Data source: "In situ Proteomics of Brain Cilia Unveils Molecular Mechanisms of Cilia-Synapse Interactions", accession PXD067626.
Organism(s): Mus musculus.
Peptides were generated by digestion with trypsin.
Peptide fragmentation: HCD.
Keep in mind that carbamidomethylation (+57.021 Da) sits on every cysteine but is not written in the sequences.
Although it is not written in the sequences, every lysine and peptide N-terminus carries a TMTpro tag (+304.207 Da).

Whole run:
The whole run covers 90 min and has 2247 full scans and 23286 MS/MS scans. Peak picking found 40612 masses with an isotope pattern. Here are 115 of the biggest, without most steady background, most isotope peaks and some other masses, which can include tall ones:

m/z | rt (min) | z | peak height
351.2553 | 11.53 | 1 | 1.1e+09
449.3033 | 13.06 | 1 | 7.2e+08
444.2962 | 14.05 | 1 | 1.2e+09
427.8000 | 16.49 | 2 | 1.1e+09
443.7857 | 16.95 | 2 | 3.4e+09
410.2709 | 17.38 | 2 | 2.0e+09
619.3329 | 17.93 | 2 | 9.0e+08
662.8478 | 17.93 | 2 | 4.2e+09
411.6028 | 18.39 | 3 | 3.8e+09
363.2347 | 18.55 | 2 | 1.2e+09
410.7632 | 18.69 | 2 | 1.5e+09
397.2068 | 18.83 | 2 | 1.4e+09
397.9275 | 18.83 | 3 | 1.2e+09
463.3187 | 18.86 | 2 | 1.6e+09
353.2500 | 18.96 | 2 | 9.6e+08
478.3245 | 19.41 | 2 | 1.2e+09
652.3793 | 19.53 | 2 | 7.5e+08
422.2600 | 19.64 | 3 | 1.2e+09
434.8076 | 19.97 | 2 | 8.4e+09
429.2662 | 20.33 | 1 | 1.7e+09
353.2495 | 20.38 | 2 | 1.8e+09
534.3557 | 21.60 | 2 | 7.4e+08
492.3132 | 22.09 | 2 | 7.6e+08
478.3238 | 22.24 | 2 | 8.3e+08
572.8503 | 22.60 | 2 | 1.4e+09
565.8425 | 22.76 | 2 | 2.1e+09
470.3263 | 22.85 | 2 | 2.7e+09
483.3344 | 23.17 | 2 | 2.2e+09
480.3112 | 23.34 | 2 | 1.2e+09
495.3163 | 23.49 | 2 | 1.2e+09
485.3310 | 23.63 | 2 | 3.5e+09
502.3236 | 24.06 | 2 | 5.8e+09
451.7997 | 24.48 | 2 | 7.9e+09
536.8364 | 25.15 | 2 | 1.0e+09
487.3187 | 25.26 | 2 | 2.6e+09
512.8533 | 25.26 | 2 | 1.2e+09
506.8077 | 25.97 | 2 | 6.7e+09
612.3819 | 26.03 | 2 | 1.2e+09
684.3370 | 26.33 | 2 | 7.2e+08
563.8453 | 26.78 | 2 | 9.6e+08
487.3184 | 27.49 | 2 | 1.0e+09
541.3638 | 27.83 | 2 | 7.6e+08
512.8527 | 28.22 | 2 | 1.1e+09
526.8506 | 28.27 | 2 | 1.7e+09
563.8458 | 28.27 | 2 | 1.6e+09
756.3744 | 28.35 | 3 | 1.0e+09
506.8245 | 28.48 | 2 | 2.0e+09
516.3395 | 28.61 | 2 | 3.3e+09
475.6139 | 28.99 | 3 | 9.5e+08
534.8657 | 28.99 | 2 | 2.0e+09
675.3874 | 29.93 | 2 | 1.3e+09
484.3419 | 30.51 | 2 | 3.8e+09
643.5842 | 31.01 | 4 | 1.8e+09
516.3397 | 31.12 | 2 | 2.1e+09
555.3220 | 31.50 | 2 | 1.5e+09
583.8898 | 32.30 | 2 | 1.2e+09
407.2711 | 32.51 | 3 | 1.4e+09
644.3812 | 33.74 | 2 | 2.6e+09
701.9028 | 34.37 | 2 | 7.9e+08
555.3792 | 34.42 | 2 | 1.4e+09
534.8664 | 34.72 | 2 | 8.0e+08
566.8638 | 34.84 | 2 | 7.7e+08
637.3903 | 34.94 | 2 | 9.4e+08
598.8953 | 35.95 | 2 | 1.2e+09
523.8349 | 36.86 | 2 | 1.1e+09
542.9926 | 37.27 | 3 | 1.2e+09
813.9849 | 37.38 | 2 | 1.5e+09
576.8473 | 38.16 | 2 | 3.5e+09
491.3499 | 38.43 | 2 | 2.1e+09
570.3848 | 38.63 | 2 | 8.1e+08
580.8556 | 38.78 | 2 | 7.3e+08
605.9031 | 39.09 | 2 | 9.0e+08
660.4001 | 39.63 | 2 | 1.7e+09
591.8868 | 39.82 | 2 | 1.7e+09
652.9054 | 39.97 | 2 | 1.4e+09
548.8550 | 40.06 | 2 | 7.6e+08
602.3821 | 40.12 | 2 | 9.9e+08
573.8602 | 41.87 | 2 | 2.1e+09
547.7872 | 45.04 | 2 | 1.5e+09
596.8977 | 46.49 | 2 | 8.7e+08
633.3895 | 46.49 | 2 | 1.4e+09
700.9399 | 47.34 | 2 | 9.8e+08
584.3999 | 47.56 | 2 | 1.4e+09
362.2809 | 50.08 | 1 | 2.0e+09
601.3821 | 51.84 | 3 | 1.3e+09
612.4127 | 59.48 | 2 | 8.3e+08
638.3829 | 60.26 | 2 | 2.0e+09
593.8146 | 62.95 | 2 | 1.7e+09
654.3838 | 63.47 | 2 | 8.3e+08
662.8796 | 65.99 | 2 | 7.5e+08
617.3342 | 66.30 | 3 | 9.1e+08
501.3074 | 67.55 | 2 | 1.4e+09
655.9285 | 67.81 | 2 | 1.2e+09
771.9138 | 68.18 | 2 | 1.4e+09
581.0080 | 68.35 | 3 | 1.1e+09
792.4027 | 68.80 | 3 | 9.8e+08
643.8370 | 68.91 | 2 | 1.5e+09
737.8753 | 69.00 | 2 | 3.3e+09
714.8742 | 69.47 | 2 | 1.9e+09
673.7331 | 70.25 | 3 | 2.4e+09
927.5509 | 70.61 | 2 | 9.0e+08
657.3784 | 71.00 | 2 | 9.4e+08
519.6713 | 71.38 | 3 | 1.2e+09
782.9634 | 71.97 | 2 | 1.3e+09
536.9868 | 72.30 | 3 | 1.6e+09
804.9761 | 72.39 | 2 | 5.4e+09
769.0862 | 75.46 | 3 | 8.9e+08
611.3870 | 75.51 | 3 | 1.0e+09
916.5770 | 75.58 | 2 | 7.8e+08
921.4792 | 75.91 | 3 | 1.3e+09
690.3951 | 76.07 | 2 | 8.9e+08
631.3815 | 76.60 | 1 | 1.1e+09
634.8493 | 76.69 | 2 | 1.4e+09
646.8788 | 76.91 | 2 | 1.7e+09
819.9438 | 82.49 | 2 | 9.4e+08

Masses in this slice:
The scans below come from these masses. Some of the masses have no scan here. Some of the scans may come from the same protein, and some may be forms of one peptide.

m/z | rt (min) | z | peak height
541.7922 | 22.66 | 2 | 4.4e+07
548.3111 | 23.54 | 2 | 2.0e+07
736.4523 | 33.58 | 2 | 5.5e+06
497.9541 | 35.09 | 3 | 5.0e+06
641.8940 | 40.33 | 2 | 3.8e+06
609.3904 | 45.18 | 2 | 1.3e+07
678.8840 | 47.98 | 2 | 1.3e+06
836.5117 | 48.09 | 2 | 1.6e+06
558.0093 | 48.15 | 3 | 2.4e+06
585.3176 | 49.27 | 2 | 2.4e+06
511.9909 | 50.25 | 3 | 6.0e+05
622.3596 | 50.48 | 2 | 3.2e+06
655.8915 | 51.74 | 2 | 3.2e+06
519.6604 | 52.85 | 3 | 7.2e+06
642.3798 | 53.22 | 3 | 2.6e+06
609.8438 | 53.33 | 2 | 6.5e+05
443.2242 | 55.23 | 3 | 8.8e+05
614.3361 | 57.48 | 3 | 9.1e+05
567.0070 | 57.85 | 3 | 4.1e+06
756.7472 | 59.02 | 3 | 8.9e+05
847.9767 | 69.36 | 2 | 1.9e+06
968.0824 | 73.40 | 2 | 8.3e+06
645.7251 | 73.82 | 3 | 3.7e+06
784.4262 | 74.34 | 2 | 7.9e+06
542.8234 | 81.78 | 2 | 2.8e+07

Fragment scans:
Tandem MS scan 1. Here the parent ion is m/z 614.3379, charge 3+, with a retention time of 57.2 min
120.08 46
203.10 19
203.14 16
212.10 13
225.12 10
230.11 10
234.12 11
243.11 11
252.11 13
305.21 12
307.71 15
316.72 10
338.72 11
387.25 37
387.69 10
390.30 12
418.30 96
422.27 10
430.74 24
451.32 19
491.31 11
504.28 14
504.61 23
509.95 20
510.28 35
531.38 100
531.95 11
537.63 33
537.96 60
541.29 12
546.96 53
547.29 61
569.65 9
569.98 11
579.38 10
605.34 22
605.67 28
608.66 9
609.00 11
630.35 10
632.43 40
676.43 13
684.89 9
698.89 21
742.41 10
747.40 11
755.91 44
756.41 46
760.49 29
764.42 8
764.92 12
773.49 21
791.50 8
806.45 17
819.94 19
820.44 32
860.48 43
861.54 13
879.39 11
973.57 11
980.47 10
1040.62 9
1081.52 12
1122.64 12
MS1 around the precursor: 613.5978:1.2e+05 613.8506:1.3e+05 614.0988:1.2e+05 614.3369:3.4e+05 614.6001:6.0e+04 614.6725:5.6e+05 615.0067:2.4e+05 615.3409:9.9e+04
Peak identities: 203.14: y2 +LA, 980.47: y8, 1081.52: y9 +T, 418.30: b1 +L, 531.38: b2 +I, 632.43: b3 +T, 760.49: b4 +Q, 861.54: b5 +T, 1122.64: b7 +FN, 630.35: b8 2+ +H, 698.89: b9 2+ +H, 755.91: b10 2+ +N, 819.94: b11 2+ +Q, 747.40: b10-NH3 2+, 390.30: a1, 608.66: precursor-NH3 3+, 120.08: F immonium, 305.21: intact tag, 609.00: precursor-NH3 3+ M+1, 756.41: b10 2+ M+1, 820.44: b11 2+ M+1
Peptide: LITQTFNHHNQLA
Match probability: 0.99

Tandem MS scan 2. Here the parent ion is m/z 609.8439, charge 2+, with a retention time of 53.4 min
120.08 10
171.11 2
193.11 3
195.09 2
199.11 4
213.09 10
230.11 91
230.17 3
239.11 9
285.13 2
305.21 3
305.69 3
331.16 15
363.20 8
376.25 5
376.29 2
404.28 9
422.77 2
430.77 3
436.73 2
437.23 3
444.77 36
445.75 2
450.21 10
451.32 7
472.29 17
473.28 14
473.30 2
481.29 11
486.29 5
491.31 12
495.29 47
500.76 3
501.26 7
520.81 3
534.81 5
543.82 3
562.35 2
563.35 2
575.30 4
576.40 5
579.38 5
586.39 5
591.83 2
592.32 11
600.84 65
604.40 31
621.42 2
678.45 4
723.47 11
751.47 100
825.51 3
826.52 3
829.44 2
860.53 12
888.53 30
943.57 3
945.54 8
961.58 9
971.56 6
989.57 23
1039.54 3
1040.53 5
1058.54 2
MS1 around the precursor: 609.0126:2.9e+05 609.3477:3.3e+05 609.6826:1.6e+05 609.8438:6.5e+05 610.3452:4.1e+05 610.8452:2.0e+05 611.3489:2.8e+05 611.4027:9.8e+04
Peak identities: 230.11: y2 +PN, 331.16: y3 +T, 404.28: b1 +V, 491.31: b2 +S, 604.40: b3 +L, 751.47: b4 +F, 888.53: b5 +H, 444.77: b5 2+, 989.57: b6 +T, 495.29: b6 2+, 543.82: b7 2+ +P, 213.09: y2-NH3, 450.21: y4-H2O, 473.30: b2-H2O, 586.39: b3-H2O, 971.56: b6-H2O, 486.29: b6-H2O 2+, 534.81: b7-H2O 2+, 376.29: a1, 576.40: a3, 723.47: a4, 860.53: a5, 961.58: a6, 600.84: precursor-H2O 2+, 171.11: int TP-CO, 199.11: int TP, 239.11: int HT, 285.13: int FH, 120.08: F immonium, 305.21: intact tag
Peptide: VSLFHTPN
Match probability: 0.99

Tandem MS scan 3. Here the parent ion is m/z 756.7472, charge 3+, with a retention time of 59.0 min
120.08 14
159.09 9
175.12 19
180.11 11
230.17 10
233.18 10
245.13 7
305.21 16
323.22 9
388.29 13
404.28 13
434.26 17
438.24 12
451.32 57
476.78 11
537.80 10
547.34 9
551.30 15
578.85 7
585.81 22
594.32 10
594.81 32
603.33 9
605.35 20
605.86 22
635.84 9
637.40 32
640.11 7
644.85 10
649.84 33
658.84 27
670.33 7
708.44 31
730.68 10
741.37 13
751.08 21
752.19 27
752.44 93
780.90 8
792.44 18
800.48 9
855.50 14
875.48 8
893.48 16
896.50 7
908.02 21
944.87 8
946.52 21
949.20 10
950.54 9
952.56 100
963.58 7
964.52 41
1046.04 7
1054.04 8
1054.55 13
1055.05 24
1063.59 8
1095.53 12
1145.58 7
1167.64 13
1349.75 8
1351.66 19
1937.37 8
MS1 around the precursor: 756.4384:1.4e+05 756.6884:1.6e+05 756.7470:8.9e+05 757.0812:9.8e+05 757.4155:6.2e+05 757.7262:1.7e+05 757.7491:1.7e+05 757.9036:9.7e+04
Peak identities: 451.32: y1 +K, 637.40: y2 +W, 708.44: y3 +A, 855.50: y4 +F, 952.56: y5 +P, 476.78: y5 2+, 1167.64: y7 +SQ, 434.26: b1 +E, 547.34: b2 +I, 792.44: b5 +SSA, 893.48: b6 +T, 964.52: b7 +A, 551.30: b8 2+ +H, 594.81: b9 2+ +S, 658.84: b10 2+ +Q, 780.90: b12 2+ +PF, 1063.59: y6-NH3, 875.48: b6-H2O, 946.52: b7-H2O, 585.81: b9-H2O 2+, 649.84: b10-H2O 2+, 751.08: precursor-NH3 3+, 245.13: int PF, 120.08: F immonium, 159.09: W immonium, 305.21: intact tag
Peptide: EISSATAHSQPFAWK
Match probability: 0.99

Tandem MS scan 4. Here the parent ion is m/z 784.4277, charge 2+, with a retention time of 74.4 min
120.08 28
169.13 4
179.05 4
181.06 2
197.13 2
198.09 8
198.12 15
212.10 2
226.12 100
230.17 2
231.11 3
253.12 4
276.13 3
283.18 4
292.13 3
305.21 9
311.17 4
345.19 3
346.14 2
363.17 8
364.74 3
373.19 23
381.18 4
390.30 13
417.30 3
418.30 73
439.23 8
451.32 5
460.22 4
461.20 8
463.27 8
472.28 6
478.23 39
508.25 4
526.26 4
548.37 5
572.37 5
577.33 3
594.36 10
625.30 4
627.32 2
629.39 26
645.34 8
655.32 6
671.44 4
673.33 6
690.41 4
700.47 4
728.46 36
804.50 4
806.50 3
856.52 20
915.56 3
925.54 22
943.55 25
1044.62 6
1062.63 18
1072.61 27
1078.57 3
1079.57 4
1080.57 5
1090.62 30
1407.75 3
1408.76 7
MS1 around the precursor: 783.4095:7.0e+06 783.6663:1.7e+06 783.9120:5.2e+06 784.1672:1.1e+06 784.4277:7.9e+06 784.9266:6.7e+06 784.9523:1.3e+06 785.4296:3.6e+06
Peak identities: 253.12: y2 +FS, 381.18: y3 +Q, 478.23: y4 +P, 625.30: y5 +F, 418.30: b1 +L, 572.37: b3 +PG, 629.39: b4 +G, 728.46: b5 +V, 856.52: b6 +Q, 943.55: b7 +S, 1090.62: b8 +F, 363.17: y3-H2O, 460.22: y4-H2O, 461.20: y4-NH3, 925.54: b7-H2O, 1072.61: b8-H2O, 390.30: a1, 700.47: a5, 915.56: a7, 1062.63: a8, 198.12: int PQ-CO, 212.10: int PGG, 226.12: int PQ, 276.13: int QF, 311.17: int PGGV, 373.19: int FPQ, 439.23: int PGGVQ, 526.26: int PGGVQS, 120.08: F immonium, 305.21: intact tag
Peptide: LPGGVQSFPQFS
Match probability: 0.99

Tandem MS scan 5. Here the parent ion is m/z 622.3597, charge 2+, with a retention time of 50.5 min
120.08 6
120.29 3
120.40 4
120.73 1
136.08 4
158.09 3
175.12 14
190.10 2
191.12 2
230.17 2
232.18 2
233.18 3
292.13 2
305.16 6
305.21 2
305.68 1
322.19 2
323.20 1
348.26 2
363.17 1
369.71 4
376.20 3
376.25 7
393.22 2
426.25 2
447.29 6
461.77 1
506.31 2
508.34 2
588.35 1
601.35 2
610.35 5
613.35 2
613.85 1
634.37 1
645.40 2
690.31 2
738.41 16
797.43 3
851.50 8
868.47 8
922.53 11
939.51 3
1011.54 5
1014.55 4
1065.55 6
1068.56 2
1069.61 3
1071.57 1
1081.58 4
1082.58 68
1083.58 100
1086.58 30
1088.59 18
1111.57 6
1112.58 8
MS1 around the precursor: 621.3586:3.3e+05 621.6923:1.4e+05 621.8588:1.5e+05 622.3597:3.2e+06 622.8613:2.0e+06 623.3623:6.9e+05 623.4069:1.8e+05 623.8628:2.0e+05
Peak identities: 175.12: y1 +R, 322.19: y2 +F, 393.22: y3 +A, 506.31: y4 +L, 634.37: y5 +Q, 797.43: y6 +Y, 868.47: y7 +A, 376.25: b1 +A, 447.29: b2 +A, 610.35: b3 +Y, 738.41: b4 +Q, 851.50: b5 +L, 922.53: b6 +A, 1069.61: b7 +F, 158.09: y1-NH3, 305.16: y2-NH3, 376.20: y3-NH3, 348.26: a1, 613.35: precursor-H2O 2+, 613.85: precursor-NH3 2+, 363.17: int AYQ, 120.08: F immonium, 136.08: Y immonium, 305.21: intact tag
Peptide: AAYQLAFR
Match probability: 0.99

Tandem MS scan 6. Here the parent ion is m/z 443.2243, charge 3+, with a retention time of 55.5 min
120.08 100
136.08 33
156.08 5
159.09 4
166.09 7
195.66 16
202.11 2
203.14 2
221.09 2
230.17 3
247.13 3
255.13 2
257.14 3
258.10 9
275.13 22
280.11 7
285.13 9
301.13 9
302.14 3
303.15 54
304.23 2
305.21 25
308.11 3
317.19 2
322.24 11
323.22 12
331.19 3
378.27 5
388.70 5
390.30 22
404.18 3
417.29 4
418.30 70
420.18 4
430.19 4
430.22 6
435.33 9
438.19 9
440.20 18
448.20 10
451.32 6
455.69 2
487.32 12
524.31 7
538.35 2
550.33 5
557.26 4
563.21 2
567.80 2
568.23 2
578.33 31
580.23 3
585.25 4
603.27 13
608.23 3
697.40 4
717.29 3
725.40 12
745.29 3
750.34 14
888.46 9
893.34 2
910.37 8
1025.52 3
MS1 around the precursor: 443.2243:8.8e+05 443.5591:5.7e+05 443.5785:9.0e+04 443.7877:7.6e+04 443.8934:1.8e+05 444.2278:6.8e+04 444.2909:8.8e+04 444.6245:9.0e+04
Peak identities: 166.09: y1 +F, 303.15: y2 +H, 440.20: y3 +H, 603.27: y4 +Y, 302.14: y4 2+, 750.34: y5 +F, 910.37: y6 +C, 455.69: y6 2+, 418.30: b1 +I, 578.33: b2 +C, 725.40: b3 +F, 888.46: b4 +Y, 1025.52: b5 +H, 285.13: y2-H2O, 585.25: y4-H2O, 390.30: a1, 550.33: a2, 697.40: a3, 247.13: int HH-CO, 275.13: int HH, 280.11: int CF-CO, 301.13: int YH, 308.11: int CF, 438.19: int YHH, 448.20: int FYH, 608.23: int CFYH, 120.08: F immonium, 136.08: Y immonium, 305.21: intact tag
Peptide: ICFYHHF
Match probability: 0.99

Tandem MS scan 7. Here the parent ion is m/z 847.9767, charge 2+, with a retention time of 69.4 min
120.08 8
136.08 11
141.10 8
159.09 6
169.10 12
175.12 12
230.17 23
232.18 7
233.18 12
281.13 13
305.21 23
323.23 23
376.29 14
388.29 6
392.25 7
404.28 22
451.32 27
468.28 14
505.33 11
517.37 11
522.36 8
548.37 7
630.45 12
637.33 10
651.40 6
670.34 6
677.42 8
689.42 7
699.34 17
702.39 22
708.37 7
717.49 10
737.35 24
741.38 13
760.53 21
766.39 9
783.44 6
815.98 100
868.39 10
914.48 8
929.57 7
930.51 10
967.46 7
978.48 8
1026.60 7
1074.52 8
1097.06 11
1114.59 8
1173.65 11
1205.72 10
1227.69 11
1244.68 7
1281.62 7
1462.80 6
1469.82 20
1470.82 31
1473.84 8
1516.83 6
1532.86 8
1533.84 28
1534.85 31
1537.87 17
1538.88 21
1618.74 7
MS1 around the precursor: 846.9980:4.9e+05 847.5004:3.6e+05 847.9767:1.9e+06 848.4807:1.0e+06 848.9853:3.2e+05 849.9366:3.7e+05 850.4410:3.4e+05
Peak identities: 175.12: y1 +R, 766.39: y6, 978.48: y8 +PD, 404.28: b1 +V, 517.37: b2 +L, 630.45: b3 +L, 717.49: b4 +S, 929.57: b6 +PD, 1205.72: b8 +YL, 702.39: y6-CH4SO, 914.48: y8-CH4SO, 1114.59: y10-CH4SO, 637.33: y11-H2O 2+, 376.29: a1, 815.98: precursor-CH4SO 2+, 136.08: Y immonium, 305.21: intact tag
Peptide: VLLSPDYLPAM(ox)R
Match probability: 0.80

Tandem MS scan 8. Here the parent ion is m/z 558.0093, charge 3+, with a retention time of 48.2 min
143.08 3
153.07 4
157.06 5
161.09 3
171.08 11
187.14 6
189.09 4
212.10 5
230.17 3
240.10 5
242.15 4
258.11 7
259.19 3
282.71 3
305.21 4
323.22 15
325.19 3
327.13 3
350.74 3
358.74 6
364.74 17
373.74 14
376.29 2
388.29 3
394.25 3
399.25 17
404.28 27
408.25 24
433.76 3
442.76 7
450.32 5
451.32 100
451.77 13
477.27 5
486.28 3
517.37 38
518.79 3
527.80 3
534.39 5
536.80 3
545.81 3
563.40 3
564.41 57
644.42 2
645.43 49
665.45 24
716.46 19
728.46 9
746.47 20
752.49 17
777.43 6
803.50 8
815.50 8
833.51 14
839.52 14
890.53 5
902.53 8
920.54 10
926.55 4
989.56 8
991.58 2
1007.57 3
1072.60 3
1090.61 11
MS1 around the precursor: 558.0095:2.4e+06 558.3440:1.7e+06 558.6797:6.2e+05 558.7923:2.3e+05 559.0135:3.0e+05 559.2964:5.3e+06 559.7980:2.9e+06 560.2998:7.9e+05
Peak identities: 451.32: y1 +K, 564.41: y2 +L, 282.71: y2 2+, 665.45: y3 +T, 752.49: y4 +S, 839.52: y5 +S, 926.55: y6 +S, 404.28: b1 +V, 517.37: b2 +L, 645.43: b3 +Q, 746.47: b4 +T, 833.51: b5 +S, 920.54: b6 +S, 1007.57: b7 +S, 728.46: b4-H2O, 815.50: b5-H2O, 902.53: b6-H2O, 989.56: b7-H2O, 1090.61: b8-H2O, 376.29: a1, 161.09: int TS-CO, 171.08: int TS-H2O, 189.09: int TS, 242.15: int LQ, 305.21: intact tag
Peptide: VLQTSSSTLK
Match probability: 0.99

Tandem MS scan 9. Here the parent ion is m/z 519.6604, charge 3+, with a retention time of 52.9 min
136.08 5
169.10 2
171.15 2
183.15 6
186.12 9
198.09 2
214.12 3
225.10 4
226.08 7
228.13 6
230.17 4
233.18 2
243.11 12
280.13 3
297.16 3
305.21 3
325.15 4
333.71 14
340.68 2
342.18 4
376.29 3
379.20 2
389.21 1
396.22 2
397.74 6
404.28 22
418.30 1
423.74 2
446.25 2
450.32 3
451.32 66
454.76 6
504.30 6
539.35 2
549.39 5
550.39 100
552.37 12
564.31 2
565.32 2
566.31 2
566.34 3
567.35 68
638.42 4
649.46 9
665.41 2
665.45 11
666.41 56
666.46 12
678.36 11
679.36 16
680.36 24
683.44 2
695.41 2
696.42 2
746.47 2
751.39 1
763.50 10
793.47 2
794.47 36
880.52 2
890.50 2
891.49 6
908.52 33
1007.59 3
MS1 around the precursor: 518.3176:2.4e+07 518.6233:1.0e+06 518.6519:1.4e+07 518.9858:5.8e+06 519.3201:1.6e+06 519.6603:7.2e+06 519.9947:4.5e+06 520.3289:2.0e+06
Peak identities: 451.32: y1 +K, 550.39: y2 +V, 649.46: y3 +V, 763.50: y4 +N, 404.28: b1 +V, 567.35: b2 +Y, 666.41: b3 +V, 794.47: b4 +Q, 908.52: b5 +N, 1007.59: b6 +V, 746.47: y4-NH3, 891.49: b5-NH3, 376.29: a1, 539.35: a2, 638.42: a3, 880.52: a5, 186.12: int NV-CO, 214.12: int NV, 228.13: int VQ, 243.11: int QN, 342.18: int VQN, 136.08: Y immonium, 305.21: intact tag
Peptide: VYVQNVVK
Match probability: 0.99

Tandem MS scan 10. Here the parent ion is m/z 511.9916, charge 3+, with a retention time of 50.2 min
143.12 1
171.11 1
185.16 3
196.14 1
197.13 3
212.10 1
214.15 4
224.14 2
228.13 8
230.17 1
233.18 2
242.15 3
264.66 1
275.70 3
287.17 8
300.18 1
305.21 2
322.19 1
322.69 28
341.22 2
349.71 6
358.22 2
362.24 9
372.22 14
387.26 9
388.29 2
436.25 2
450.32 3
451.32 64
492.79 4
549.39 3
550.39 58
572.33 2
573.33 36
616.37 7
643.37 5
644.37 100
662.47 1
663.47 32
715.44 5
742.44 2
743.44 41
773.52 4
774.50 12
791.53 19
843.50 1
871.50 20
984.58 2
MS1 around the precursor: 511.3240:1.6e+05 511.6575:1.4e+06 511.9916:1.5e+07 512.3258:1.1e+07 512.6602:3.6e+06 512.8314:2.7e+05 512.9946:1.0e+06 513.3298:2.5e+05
Peak identities: 451.32: y1 +K, 550.39: y2 +V, 275.70: y2 2+, 663.47: y3 +L, 791.53: y4 +Q, 362.24: b1 +G, 573.33: b3 +PN, 644.37: b4 +A, 743.44: b5 +V, 871.50: b6 +Q, 984.58: b7 +L, 773.52: y4-H2O, 774.50: y4-NH3, 616.37: a4, 715.44: a5, 843.50: a6, 143.12: int AV-CO, 171.11: int AV, 212.10: int PN, 214.15: int QL-CO, 228.13: int VQ, 242.15: int QL, 341.22: int VQL, 305.21: intact tag
Peptide: GPNAVQLVK
Match probability: 0.99

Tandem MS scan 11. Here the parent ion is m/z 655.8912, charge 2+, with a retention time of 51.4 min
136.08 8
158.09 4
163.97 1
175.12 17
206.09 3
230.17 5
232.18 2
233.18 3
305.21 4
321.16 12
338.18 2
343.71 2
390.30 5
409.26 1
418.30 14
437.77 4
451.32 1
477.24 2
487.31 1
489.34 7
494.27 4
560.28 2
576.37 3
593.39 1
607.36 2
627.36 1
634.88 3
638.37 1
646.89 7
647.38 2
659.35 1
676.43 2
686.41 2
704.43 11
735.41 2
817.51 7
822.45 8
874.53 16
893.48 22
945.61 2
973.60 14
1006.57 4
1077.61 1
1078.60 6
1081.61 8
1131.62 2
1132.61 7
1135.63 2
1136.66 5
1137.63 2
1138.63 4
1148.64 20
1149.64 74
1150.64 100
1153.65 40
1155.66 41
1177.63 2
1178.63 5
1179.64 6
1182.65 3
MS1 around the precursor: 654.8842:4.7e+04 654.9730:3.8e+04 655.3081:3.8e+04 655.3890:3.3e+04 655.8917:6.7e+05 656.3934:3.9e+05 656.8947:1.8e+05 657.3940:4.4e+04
Peak identities: 175.12: y1 +R, 338.18: y2 +Y, 494.27: y4 +GV, 607.36: y5 +L, 735.41: y6 +Q, 822.45: y7 +S, 893.48: y8 +A, 418.30: b1 +L, 489.34: b2 +A, 576.37: b3 +S, 704.43: b4 +Q, 817.51: b5 +L, 874.53: b6 +G, 973.60: b7 +V, 1136.66: b8 +Y, 158.09: y1-NH3, 321.16: y2-NH3, 477.24: y4-NH3, 686.41: b4-H2O, 390.30: a1, 676.43: a4, 945.61: a7, 646.89: precursor-H2O 2+, 647.38: precursor-NH3 2+, 136.08: Y immonium, 305.21: intact tag
Peptide: LASQLGVYR
Match probability: 0.99

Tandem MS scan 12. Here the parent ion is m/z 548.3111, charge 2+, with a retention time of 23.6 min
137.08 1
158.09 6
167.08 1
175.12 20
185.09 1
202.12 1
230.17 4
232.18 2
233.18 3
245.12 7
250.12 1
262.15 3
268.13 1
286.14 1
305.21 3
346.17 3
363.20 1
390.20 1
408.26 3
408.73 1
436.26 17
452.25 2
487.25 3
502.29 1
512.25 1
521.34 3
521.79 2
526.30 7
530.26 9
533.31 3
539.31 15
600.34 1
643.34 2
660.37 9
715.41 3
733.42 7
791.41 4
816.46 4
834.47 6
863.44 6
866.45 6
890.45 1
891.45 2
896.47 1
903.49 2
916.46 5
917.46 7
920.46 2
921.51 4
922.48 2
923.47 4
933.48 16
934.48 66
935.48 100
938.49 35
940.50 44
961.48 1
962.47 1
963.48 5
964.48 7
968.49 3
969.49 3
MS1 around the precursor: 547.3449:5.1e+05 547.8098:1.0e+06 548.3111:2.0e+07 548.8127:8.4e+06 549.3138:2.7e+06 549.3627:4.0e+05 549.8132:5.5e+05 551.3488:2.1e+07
Peak identities: 175.12: y1 +R, 262.15: y2 +S, 363.20: y3 +T, 660.37: y6 +LPS, 436.26: b1 +M, 733.42: b4 +LPS, 834.47: b5 +T, 921.51: b6 +S, 158.09: y1-NH3, 245.12: y2-NH3, 346.17: y3-NH3, 530.26: y5-NH3, 643.34: y6-NH3, 715.41: b4-H2O, 816.46: b5-H2O, 903.49: b6-H2O, 408.26: a1, 521.34: a2, 539.31: precursor-H2O 2+, 268.13: int PST-H2O, 286.14: int PST, 305.21: intact tag
Peptide: MLPSTSR
Match probability: 0.85

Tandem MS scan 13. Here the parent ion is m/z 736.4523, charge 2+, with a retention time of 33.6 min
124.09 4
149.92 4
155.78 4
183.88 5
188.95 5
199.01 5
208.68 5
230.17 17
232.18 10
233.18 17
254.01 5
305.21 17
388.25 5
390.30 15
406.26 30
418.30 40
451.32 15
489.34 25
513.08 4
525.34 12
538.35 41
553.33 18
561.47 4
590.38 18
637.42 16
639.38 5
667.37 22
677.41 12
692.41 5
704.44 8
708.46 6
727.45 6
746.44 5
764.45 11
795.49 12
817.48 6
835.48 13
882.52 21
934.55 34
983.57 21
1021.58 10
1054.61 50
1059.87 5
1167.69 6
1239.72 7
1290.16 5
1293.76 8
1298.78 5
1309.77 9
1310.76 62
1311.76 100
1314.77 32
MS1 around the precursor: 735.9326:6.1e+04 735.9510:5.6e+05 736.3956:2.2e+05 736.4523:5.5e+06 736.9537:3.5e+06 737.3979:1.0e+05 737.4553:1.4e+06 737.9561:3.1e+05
Peak identities: 451.32: y1 +K, 538.35: y2 +S, 637.42: y3 +V, 708.46: y4 +A, 795.49: y5 +S, 882.52: y6 +S, 983.57: y7 +T, 1054.61: y8 +A, 418.30: b1 +I, 489.34: b2 +A, 590.38: b3 +T, 677.41: b4 +S, 764.45: b5 +S, 835.48: b6 +A, 934.55: b7 +V, 1021.58: b8 +S, 746.44: b5-H2O, 817.48: b6-H2O, 390.30: a1, 727.45: precursor-H2O 2+, 305.21: intact tag
Peptide: IATSSAVSK
Match probability: 0.99

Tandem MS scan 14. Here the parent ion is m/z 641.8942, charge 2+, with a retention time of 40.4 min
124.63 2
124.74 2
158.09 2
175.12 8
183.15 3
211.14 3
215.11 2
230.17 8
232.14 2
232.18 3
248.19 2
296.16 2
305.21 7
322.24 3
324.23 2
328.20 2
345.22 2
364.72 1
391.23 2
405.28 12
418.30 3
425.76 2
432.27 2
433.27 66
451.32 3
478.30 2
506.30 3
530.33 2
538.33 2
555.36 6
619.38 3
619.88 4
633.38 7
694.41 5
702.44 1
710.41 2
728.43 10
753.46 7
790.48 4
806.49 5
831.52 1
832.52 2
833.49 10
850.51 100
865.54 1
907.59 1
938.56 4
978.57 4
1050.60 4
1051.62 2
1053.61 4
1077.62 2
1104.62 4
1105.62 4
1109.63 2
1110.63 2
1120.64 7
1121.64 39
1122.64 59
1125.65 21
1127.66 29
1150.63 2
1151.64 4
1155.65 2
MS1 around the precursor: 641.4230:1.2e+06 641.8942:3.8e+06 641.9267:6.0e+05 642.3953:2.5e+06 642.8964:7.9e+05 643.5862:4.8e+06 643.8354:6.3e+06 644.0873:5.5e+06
Peak identities: 175.12: y1 +R, 232.14: y2 +G, 345.22: y3 +L, 555.36: y5 +PL, 753.46: y7 +PT, 850.51: y8 +P, 425.76: y8 2+, 433.27: b1 +Q, 530.33: b2 +P, 728.43: b4 +PT, 938.56: b6 +PL, 158.09: y1-NH3, 215.11: y2-NH3, 328.20: y3-NH3, 538.33: y5-NH3, 833.49: y8-NH3, 710.41: b4-H2O, 405.28: a1, 633.38: precursor-NH3 2+, 183.15: int PL-CO, 211.14: int PL, 296.16: int PPT, 324.23: int PLL, 506.30: int PPTPL, 619.38: int PPTPLL, 305.21: intact tag
Peptide: QPPTPLLGR
Match probability: 0.85

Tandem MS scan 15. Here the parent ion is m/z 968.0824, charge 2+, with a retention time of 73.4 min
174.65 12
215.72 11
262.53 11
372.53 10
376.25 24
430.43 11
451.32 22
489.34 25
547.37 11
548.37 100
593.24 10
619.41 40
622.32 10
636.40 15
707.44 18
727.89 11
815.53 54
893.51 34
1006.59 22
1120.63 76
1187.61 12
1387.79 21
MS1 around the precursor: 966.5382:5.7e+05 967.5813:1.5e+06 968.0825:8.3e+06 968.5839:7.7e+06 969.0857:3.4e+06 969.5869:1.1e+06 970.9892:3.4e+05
Peak identities: 451.32: y1 +K, 548.37: y2 +P, 619.41: y3 +A, 815.53: y5 +PV, 376.25: b1 +A, 489.34: b2 +L, 636.40: b3 +F, 707.44: b4 +A, 893.51: b6 +GE, 1006.59: b7 +L, 1120.63: b8 +N, 1387.79: b11 +PVA
Peptide: ALFAGELNPVAPK
Match probability: 0.99

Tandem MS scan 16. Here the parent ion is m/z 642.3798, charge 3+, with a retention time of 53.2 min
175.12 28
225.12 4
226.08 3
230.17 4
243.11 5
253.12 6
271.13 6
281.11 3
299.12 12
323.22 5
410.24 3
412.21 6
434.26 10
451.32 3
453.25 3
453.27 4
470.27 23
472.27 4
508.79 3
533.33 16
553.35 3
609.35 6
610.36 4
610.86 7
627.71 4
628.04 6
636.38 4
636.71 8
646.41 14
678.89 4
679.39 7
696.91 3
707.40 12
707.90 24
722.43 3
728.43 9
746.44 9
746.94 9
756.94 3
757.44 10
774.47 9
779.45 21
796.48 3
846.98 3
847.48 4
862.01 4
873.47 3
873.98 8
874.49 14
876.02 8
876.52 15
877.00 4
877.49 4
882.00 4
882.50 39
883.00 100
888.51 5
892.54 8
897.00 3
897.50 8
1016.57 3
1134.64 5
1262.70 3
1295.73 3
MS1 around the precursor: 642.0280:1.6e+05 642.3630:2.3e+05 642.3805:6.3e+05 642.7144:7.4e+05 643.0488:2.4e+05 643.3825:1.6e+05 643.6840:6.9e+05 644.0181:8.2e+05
Peak identities: 175.12: y1 +R, 470.27: y4 +PPT, 796.48: y7 +GIR, 696.91: y12 2+, 746.44: y13 2+ +V, 434.26: b1 +E, 533.33: b2 +V, 646.41: b3 +L, 774.47: b4 +Q, 888.51: b5 +N, 1016.57: b6 +Q, 728.43: b10 2+, 876.02: b13 2+ +PPT, 453.25: y4-NH3, 609.35: y5-NH3, 722.43: y6-NH3, 779.45: y7-NH3, 892.54: y8-NH3, 1134.64: y10-NH3, 1262.70: y11-NH3, 757.44: b4-NH3, 636.38: precursor-H2O 3+, 636.71: precursor-NH3 3+, 746.94: y13 2+ M+1, 876.52: b13 2+ M+1
Peptide: EVLQNQLGIRPPTR
Match probability: 0.99

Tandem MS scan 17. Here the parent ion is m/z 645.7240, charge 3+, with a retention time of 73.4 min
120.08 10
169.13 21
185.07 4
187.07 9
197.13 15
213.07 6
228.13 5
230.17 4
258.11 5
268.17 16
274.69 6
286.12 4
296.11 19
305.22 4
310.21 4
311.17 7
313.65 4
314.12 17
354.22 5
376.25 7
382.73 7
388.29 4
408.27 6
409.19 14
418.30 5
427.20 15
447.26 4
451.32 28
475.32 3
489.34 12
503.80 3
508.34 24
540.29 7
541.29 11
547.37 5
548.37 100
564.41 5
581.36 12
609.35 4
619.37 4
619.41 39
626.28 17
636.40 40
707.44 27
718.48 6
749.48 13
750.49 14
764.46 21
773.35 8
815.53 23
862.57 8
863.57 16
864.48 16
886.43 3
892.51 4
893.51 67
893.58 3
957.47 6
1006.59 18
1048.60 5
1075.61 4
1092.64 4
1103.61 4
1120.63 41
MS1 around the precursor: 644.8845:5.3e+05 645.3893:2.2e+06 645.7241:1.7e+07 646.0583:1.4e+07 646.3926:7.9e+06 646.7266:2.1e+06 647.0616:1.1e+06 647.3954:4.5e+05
The same neutral mass as scan 15, at another charge and at about the same time. Recurring here: scan 15's b4, b6, b7, b8, y1, y2, y3 and y5.
Peak identities: 451.32: y1 +K, 548.37: y2 +P, 274.69: y2 2+, 619.41: y3 +A, 310.21: y3 2+, 718.48: y4 +V, 815.53: y5 +P, 408.27: y5 2+, 376.25: b1 +A, 489.34: b2 +L, 636.40: b3 +F, 707.44: b4 +A, 764.46: b5 +G, 893.51: b6 +E, 1006.59: b7 +L, 1120.63: b8 +N, 1103.61: b8-NH3, 1092.64: a8, 169.13: int PV-CO, 187.07: int GE, 197.13: int PV, 228.13: int LN, 258.11: int AGE, 268.17: int PVA, 311.17: int NPV, 120.08: F immonium, 305.22: intact tag
Peptide: ALFAGELNPVAPK
Match probability: 0.99

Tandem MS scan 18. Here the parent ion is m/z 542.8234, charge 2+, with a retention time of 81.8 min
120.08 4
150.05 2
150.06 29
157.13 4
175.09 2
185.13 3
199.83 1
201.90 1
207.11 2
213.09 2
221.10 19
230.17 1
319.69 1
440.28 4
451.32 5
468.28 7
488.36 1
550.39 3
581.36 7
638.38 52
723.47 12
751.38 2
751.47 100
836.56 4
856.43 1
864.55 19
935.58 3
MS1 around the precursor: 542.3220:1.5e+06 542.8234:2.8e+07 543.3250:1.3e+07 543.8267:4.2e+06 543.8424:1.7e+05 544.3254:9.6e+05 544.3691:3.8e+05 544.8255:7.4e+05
Peak identities: 150.06: y1 +M, 221.10: y2 +A, 468.28: b1 +Y, 581.36: b2 +L, 638.38: b3 +G, 751.47: b4 +L, 864.55: b5 +L, 935.58: b6 +A, 440.28: a1, 723.47: a4, 836.56: a5, 157.13: int LA-CO, 185.13: int LA
Peptide: YLGLLAM
Match probability: 0.99

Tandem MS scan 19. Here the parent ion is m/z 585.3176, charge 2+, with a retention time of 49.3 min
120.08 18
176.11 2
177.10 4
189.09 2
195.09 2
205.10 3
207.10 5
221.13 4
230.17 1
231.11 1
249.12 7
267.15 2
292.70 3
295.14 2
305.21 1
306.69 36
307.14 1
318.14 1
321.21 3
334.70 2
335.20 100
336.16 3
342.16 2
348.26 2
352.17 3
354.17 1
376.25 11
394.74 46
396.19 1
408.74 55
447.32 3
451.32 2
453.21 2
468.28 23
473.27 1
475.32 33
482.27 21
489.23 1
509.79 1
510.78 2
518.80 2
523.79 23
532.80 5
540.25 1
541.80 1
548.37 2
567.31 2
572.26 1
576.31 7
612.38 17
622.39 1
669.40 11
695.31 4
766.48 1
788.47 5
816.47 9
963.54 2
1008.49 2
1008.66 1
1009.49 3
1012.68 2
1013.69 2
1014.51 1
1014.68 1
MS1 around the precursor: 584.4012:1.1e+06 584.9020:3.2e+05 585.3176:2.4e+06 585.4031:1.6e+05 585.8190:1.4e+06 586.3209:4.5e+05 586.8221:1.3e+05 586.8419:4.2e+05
Peak identities: 207.10: y2 +TS, 354.17: y3 +F, 695.31: y6 +HGF, 376.25: b1 +A, 475.32: b2 +V, 612.38: b3 +H, 669.40: b4 +G, 335.20: b4 2+, 816.47: b5 +F, 408.74: b5 2+, 963.54: b6 +F, 482.27: b6 2+, 532.80: b7 2+ +T, 189.09: y2-H2O, 336.16: y3-H2O, 540.25: y5-H2O, 473.27: b6-H2O 2+, 523.79: b7-H2O 2+, 348.26: a1, 447.32: a2, 788.47: a5, 576.31: precursor-H2O 2+, 177.10: int GF-CO, 195.09: int HG, 205.10: int GF, 221.13: int FT-CO, 231.11: int FT-H2O, 249.12: int FT, 267.15: int FF-CO, 295.14: int FF, 342.16: int HGF, 352.17: int GFF, 396.19: int FFT, 453.21: int GFFT, 489.23: int HGFF, 120.08: F immonium, 305.21: intact tag
Peptide: AVHGFFTS
Match probability: 0.99

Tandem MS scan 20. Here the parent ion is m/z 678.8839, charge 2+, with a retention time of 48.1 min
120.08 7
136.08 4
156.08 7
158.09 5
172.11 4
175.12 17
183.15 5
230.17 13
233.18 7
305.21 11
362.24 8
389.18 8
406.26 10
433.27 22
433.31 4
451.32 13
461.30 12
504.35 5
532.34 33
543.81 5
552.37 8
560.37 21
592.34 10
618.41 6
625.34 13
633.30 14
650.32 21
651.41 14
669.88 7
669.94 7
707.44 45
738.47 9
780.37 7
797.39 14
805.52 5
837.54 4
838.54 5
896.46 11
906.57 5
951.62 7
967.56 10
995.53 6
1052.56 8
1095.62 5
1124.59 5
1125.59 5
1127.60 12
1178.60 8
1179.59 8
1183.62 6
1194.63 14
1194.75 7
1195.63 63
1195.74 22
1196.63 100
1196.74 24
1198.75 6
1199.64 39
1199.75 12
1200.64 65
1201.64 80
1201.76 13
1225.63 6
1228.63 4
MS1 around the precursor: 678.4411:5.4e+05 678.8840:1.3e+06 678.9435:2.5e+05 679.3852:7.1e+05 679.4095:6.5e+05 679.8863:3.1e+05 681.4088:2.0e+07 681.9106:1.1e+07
Peak identities: 175.12: y1 +R, 650.32: y5, 797.39: y6 +F, 896.46: y7 +V, 995.53: y8 +V, 362.24: b1 +G, 461.30: b2 +V, 560.37: b3 +V, 707.44: b4 +F, 967.56: b6 +PY, 1095.62: b7 +Q, 158.09: y1-NH3, 633.30: y5-NH3, 780.37: y6-NH3, 433.31: a2, 669.88: precursor-H2O 2+, 389.18: int PYQ, 120.08: F immonium, 136.08: Y immonium, 305.21: intact tag
Peptide: GVVFPYQSR
Match probability: 0.99

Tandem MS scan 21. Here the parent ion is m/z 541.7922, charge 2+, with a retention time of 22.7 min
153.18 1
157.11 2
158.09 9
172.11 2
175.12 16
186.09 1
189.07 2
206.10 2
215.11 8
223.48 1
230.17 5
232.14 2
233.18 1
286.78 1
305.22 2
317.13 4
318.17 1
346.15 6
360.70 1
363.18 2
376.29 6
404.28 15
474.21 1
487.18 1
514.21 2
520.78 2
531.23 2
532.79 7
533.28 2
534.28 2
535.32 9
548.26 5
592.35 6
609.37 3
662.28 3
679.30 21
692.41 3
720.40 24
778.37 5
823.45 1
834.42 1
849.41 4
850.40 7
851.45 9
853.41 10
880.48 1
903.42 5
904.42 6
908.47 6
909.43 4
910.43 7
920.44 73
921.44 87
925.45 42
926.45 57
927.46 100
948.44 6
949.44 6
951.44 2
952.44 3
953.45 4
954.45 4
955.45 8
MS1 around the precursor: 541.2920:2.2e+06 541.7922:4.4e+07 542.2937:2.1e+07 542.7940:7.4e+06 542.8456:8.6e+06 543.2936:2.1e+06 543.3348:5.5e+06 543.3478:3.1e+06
Peak identities: 175.12: y1 +R, 232.14: y2 +G, 363.18: y3 +M, 548.26: y5 +GQ, 679.30: y6 +M, 404.28: b1 +V, 535.32: b2 +M, 592.35: b3 +G, 720.40: b4 +Q, 851.45: b5 +M, 908.47: b6 +G, 157.11: y1-H2O, 158.09: y1-NH3, 215.11: y2-NH3, 346.15: y3-NH3, 474.21: y4-NH3, 531.23: y5-NH3, 662.28: y6-NH3, 834.42: b5-NH3, 376.29: a1, 692.41: a4, 823.45: a5, 880.48: a6, 532.79: precursor-H2O 2+, 533.28: precursor-NH3 2+, 317.13: int MGQ, 305.22: intact tag
Peptide: VMGQMGR
Match probability: 0.99

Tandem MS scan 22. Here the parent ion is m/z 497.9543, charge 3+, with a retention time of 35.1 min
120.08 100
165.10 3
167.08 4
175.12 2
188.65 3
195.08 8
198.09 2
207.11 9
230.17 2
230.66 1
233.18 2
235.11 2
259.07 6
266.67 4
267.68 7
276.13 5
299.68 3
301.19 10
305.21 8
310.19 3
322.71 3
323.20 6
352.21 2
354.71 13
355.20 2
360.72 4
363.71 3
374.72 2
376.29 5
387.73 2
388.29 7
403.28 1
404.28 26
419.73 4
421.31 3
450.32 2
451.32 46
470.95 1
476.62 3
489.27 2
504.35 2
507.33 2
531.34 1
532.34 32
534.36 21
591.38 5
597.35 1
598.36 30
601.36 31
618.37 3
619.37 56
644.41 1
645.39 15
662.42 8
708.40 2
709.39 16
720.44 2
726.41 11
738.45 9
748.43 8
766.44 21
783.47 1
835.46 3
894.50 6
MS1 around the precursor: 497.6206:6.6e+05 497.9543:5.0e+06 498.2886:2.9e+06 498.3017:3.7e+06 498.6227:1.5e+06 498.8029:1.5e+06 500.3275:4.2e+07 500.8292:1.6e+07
Peak identities: 451.32: y1 +K, 598.36: y2 +M(ox), 299.68: y2 2+, 726.41: y3 +Q, 363.71: y3 2+, 404.28: b1 +V, 532.34: b2 +Q, 619.37: b3 +S, 766.44: b4 +F, 894.50: b5 +Q, 534.36: y2-CH4SO, 267.68: y2-CH4SO 2+, 662.42: y3-CH4SO, 708.40: y3-H2O, 709.39: y3-NH3, 355.20: y3-NH3 2+, 601.36: b3-H2O, 748.43: b4-H2O, 376.29: a1, 504.35: a2, 591.38: a3, 738.45: a4, 476.62: precursor-CH4SO 3+, 207.11: int SF-CO, 235.11: int SF, 276.13: int FQ, 120.08: F immonium, 305.21: intact tag
Peptide: VQSFQM(ox)K
Match probability: 0.99

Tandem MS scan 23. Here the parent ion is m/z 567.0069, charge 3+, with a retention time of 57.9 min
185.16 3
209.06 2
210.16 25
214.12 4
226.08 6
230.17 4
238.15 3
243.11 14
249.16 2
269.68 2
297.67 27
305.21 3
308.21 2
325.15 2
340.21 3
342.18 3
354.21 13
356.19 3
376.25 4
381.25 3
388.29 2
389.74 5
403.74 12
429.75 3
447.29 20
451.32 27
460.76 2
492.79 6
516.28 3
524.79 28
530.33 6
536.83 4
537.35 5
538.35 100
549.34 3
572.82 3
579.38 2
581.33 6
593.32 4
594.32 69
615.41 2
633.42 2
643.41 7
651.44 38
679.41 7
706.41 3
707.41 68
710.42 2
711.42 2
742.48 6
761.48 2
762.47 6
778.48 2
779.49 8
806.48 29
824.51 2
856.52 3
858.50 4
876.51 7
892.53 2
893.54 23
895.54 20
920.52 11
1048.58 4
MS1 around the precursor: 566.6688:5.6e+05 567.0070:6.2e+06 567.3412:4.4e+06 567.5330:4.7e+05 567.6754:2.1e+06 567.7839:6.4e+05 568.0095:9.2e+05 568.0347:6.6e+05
Peak identities: 451.32: y1 +K, 538.35: y2 +S, 269.68: y2 2+, 651.44: y3 +L, 779.49: y4 +Q, 893.54: y5 +N, 376.25: b1 +A, 447.29: b2 +A, 594.32: b3 +M(ox), 707.41: b4 +I, 806.48: b5 +V, 920.52: b6 +N, 1048.58: b7 +Q, 633.42: y3-H2O, 761.48: y4-H2O, 762.47: y4-NH3, 381.25: y4-H2O 2+, 876.51: y5-NH3, 530.33: b3-CH4SO, 643.41: b4-CH4SO, 742.48: b5-CH4SO, 856.52: b6-CH4SO, 679.41: a4, 778.48: a5, 214.12: int VN, 243.11: int NQ, 342.18: int VNQ, 356.19: int NQL, 305.21: intact tag
Peptide: AAM(ox)IVNQLSK
Match probability: 0.99

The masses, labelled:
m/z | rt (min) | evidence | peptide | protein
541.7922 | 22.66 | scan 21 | VMGQMGR | Gpc5
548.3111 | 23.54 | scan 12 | MLPSTSR | Psmd3
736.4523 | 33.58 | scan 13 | IATSSAVSK | Vps35
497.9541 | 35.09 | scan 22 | VQSFQM(ox)K | Vps35
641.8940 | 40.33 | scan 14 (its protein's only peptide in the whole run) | QPPTPLLGR | Sptbn4 (rests on one peptide)
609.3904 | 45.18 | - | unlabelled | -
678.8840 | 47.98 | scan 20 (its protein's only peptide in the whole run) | GVVFPYQSR | Hapln3 (rests on one peptide)
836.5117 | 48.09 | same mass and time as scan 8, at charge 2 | VLQTSSSTLK | Gpc5
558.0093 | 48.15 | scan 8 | VLQTSSSTLK | Gpc5
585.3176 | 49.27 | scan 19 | AVHGFFTS | Psmd3
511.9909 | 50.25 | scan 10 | GPNAVQLVK | Huwe1
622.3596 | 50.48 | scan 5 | AAYQLAFR | Vps35
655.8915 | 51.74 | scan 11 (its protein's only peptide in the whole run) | LASQLGVYR | Bcr (rests on one peptide)
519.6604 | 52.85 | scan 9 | VYVQNVVK | Ap3d1
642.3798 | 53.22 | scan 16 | EVLQNQLGIRPPTR | Huwe1
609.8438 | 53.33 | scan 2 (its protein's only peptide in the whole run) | VSLFHTPN | Pgs1 (rests on one peptide)
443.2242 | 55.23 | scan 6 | ICFYHHF | Ap3d1
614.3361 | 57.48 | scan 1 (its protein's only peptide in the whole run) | LITQTFNHHNQLA | Nudc (rests on one peptide)
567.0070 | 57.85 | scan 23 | AAM(ox)IVNQLSK | Jup
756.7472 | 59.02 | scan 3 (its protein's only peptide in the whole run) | EISSATAHSQPFAWK | Gemin4 (rests on one peptide)
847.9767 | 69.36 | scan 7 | VLLSPDYLPAM(ox)R (uncertain) | Huwe1, if the peptide is right
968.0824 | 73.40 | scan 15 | ALFAGELNPVAPK | Ap3d1
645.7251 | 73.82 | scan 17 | ALFAGELNPVAPK | Ap3d1
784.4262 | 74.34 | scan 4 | LPGGVQSFPQFS | Huwe1
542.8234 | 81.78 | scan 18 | YLGLLAM | Ap3d1

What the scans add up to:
- Scans 4, 10 and 16: 3 peptides of E3 ubiquitin-protein ligase HUWE1 (Huwe1, Q7TMY8). These scans cover residues 1226-1237, 1918-1926 and 2983-2996 of its 4377 residues. Scan 7 may belong here too.
- Scans 5, 13 and 22: 3 peptides of Vacuolar protein sorting-associated protein 35 (Vps35, Q9EQH3). These scans cover residues 25-31, 388-396 and 535-542 of its 796 residues.
- Scans 6, 9, 15, 17 and 18: 4 peptides of AP-3 complex subunit delta-1 (Ap3d1, O54774). These scans cover residues 321-327, 521-528, 598-610 and 1134-1140 of its 1199 residues.
- Scans 8 and 21: 2 peptides of Glypican-5 (Gpc5, Q8CAL5). These scans cover residues 88-97 and 211-217 of its 572 residues.
- Scans 12 and 19: 2 peptides of 26S proteasome non-ATPase regulatory subunit 3 (Psmd3, P14685). These scans cover residues 96-102 and 112-119 of its 530 residues.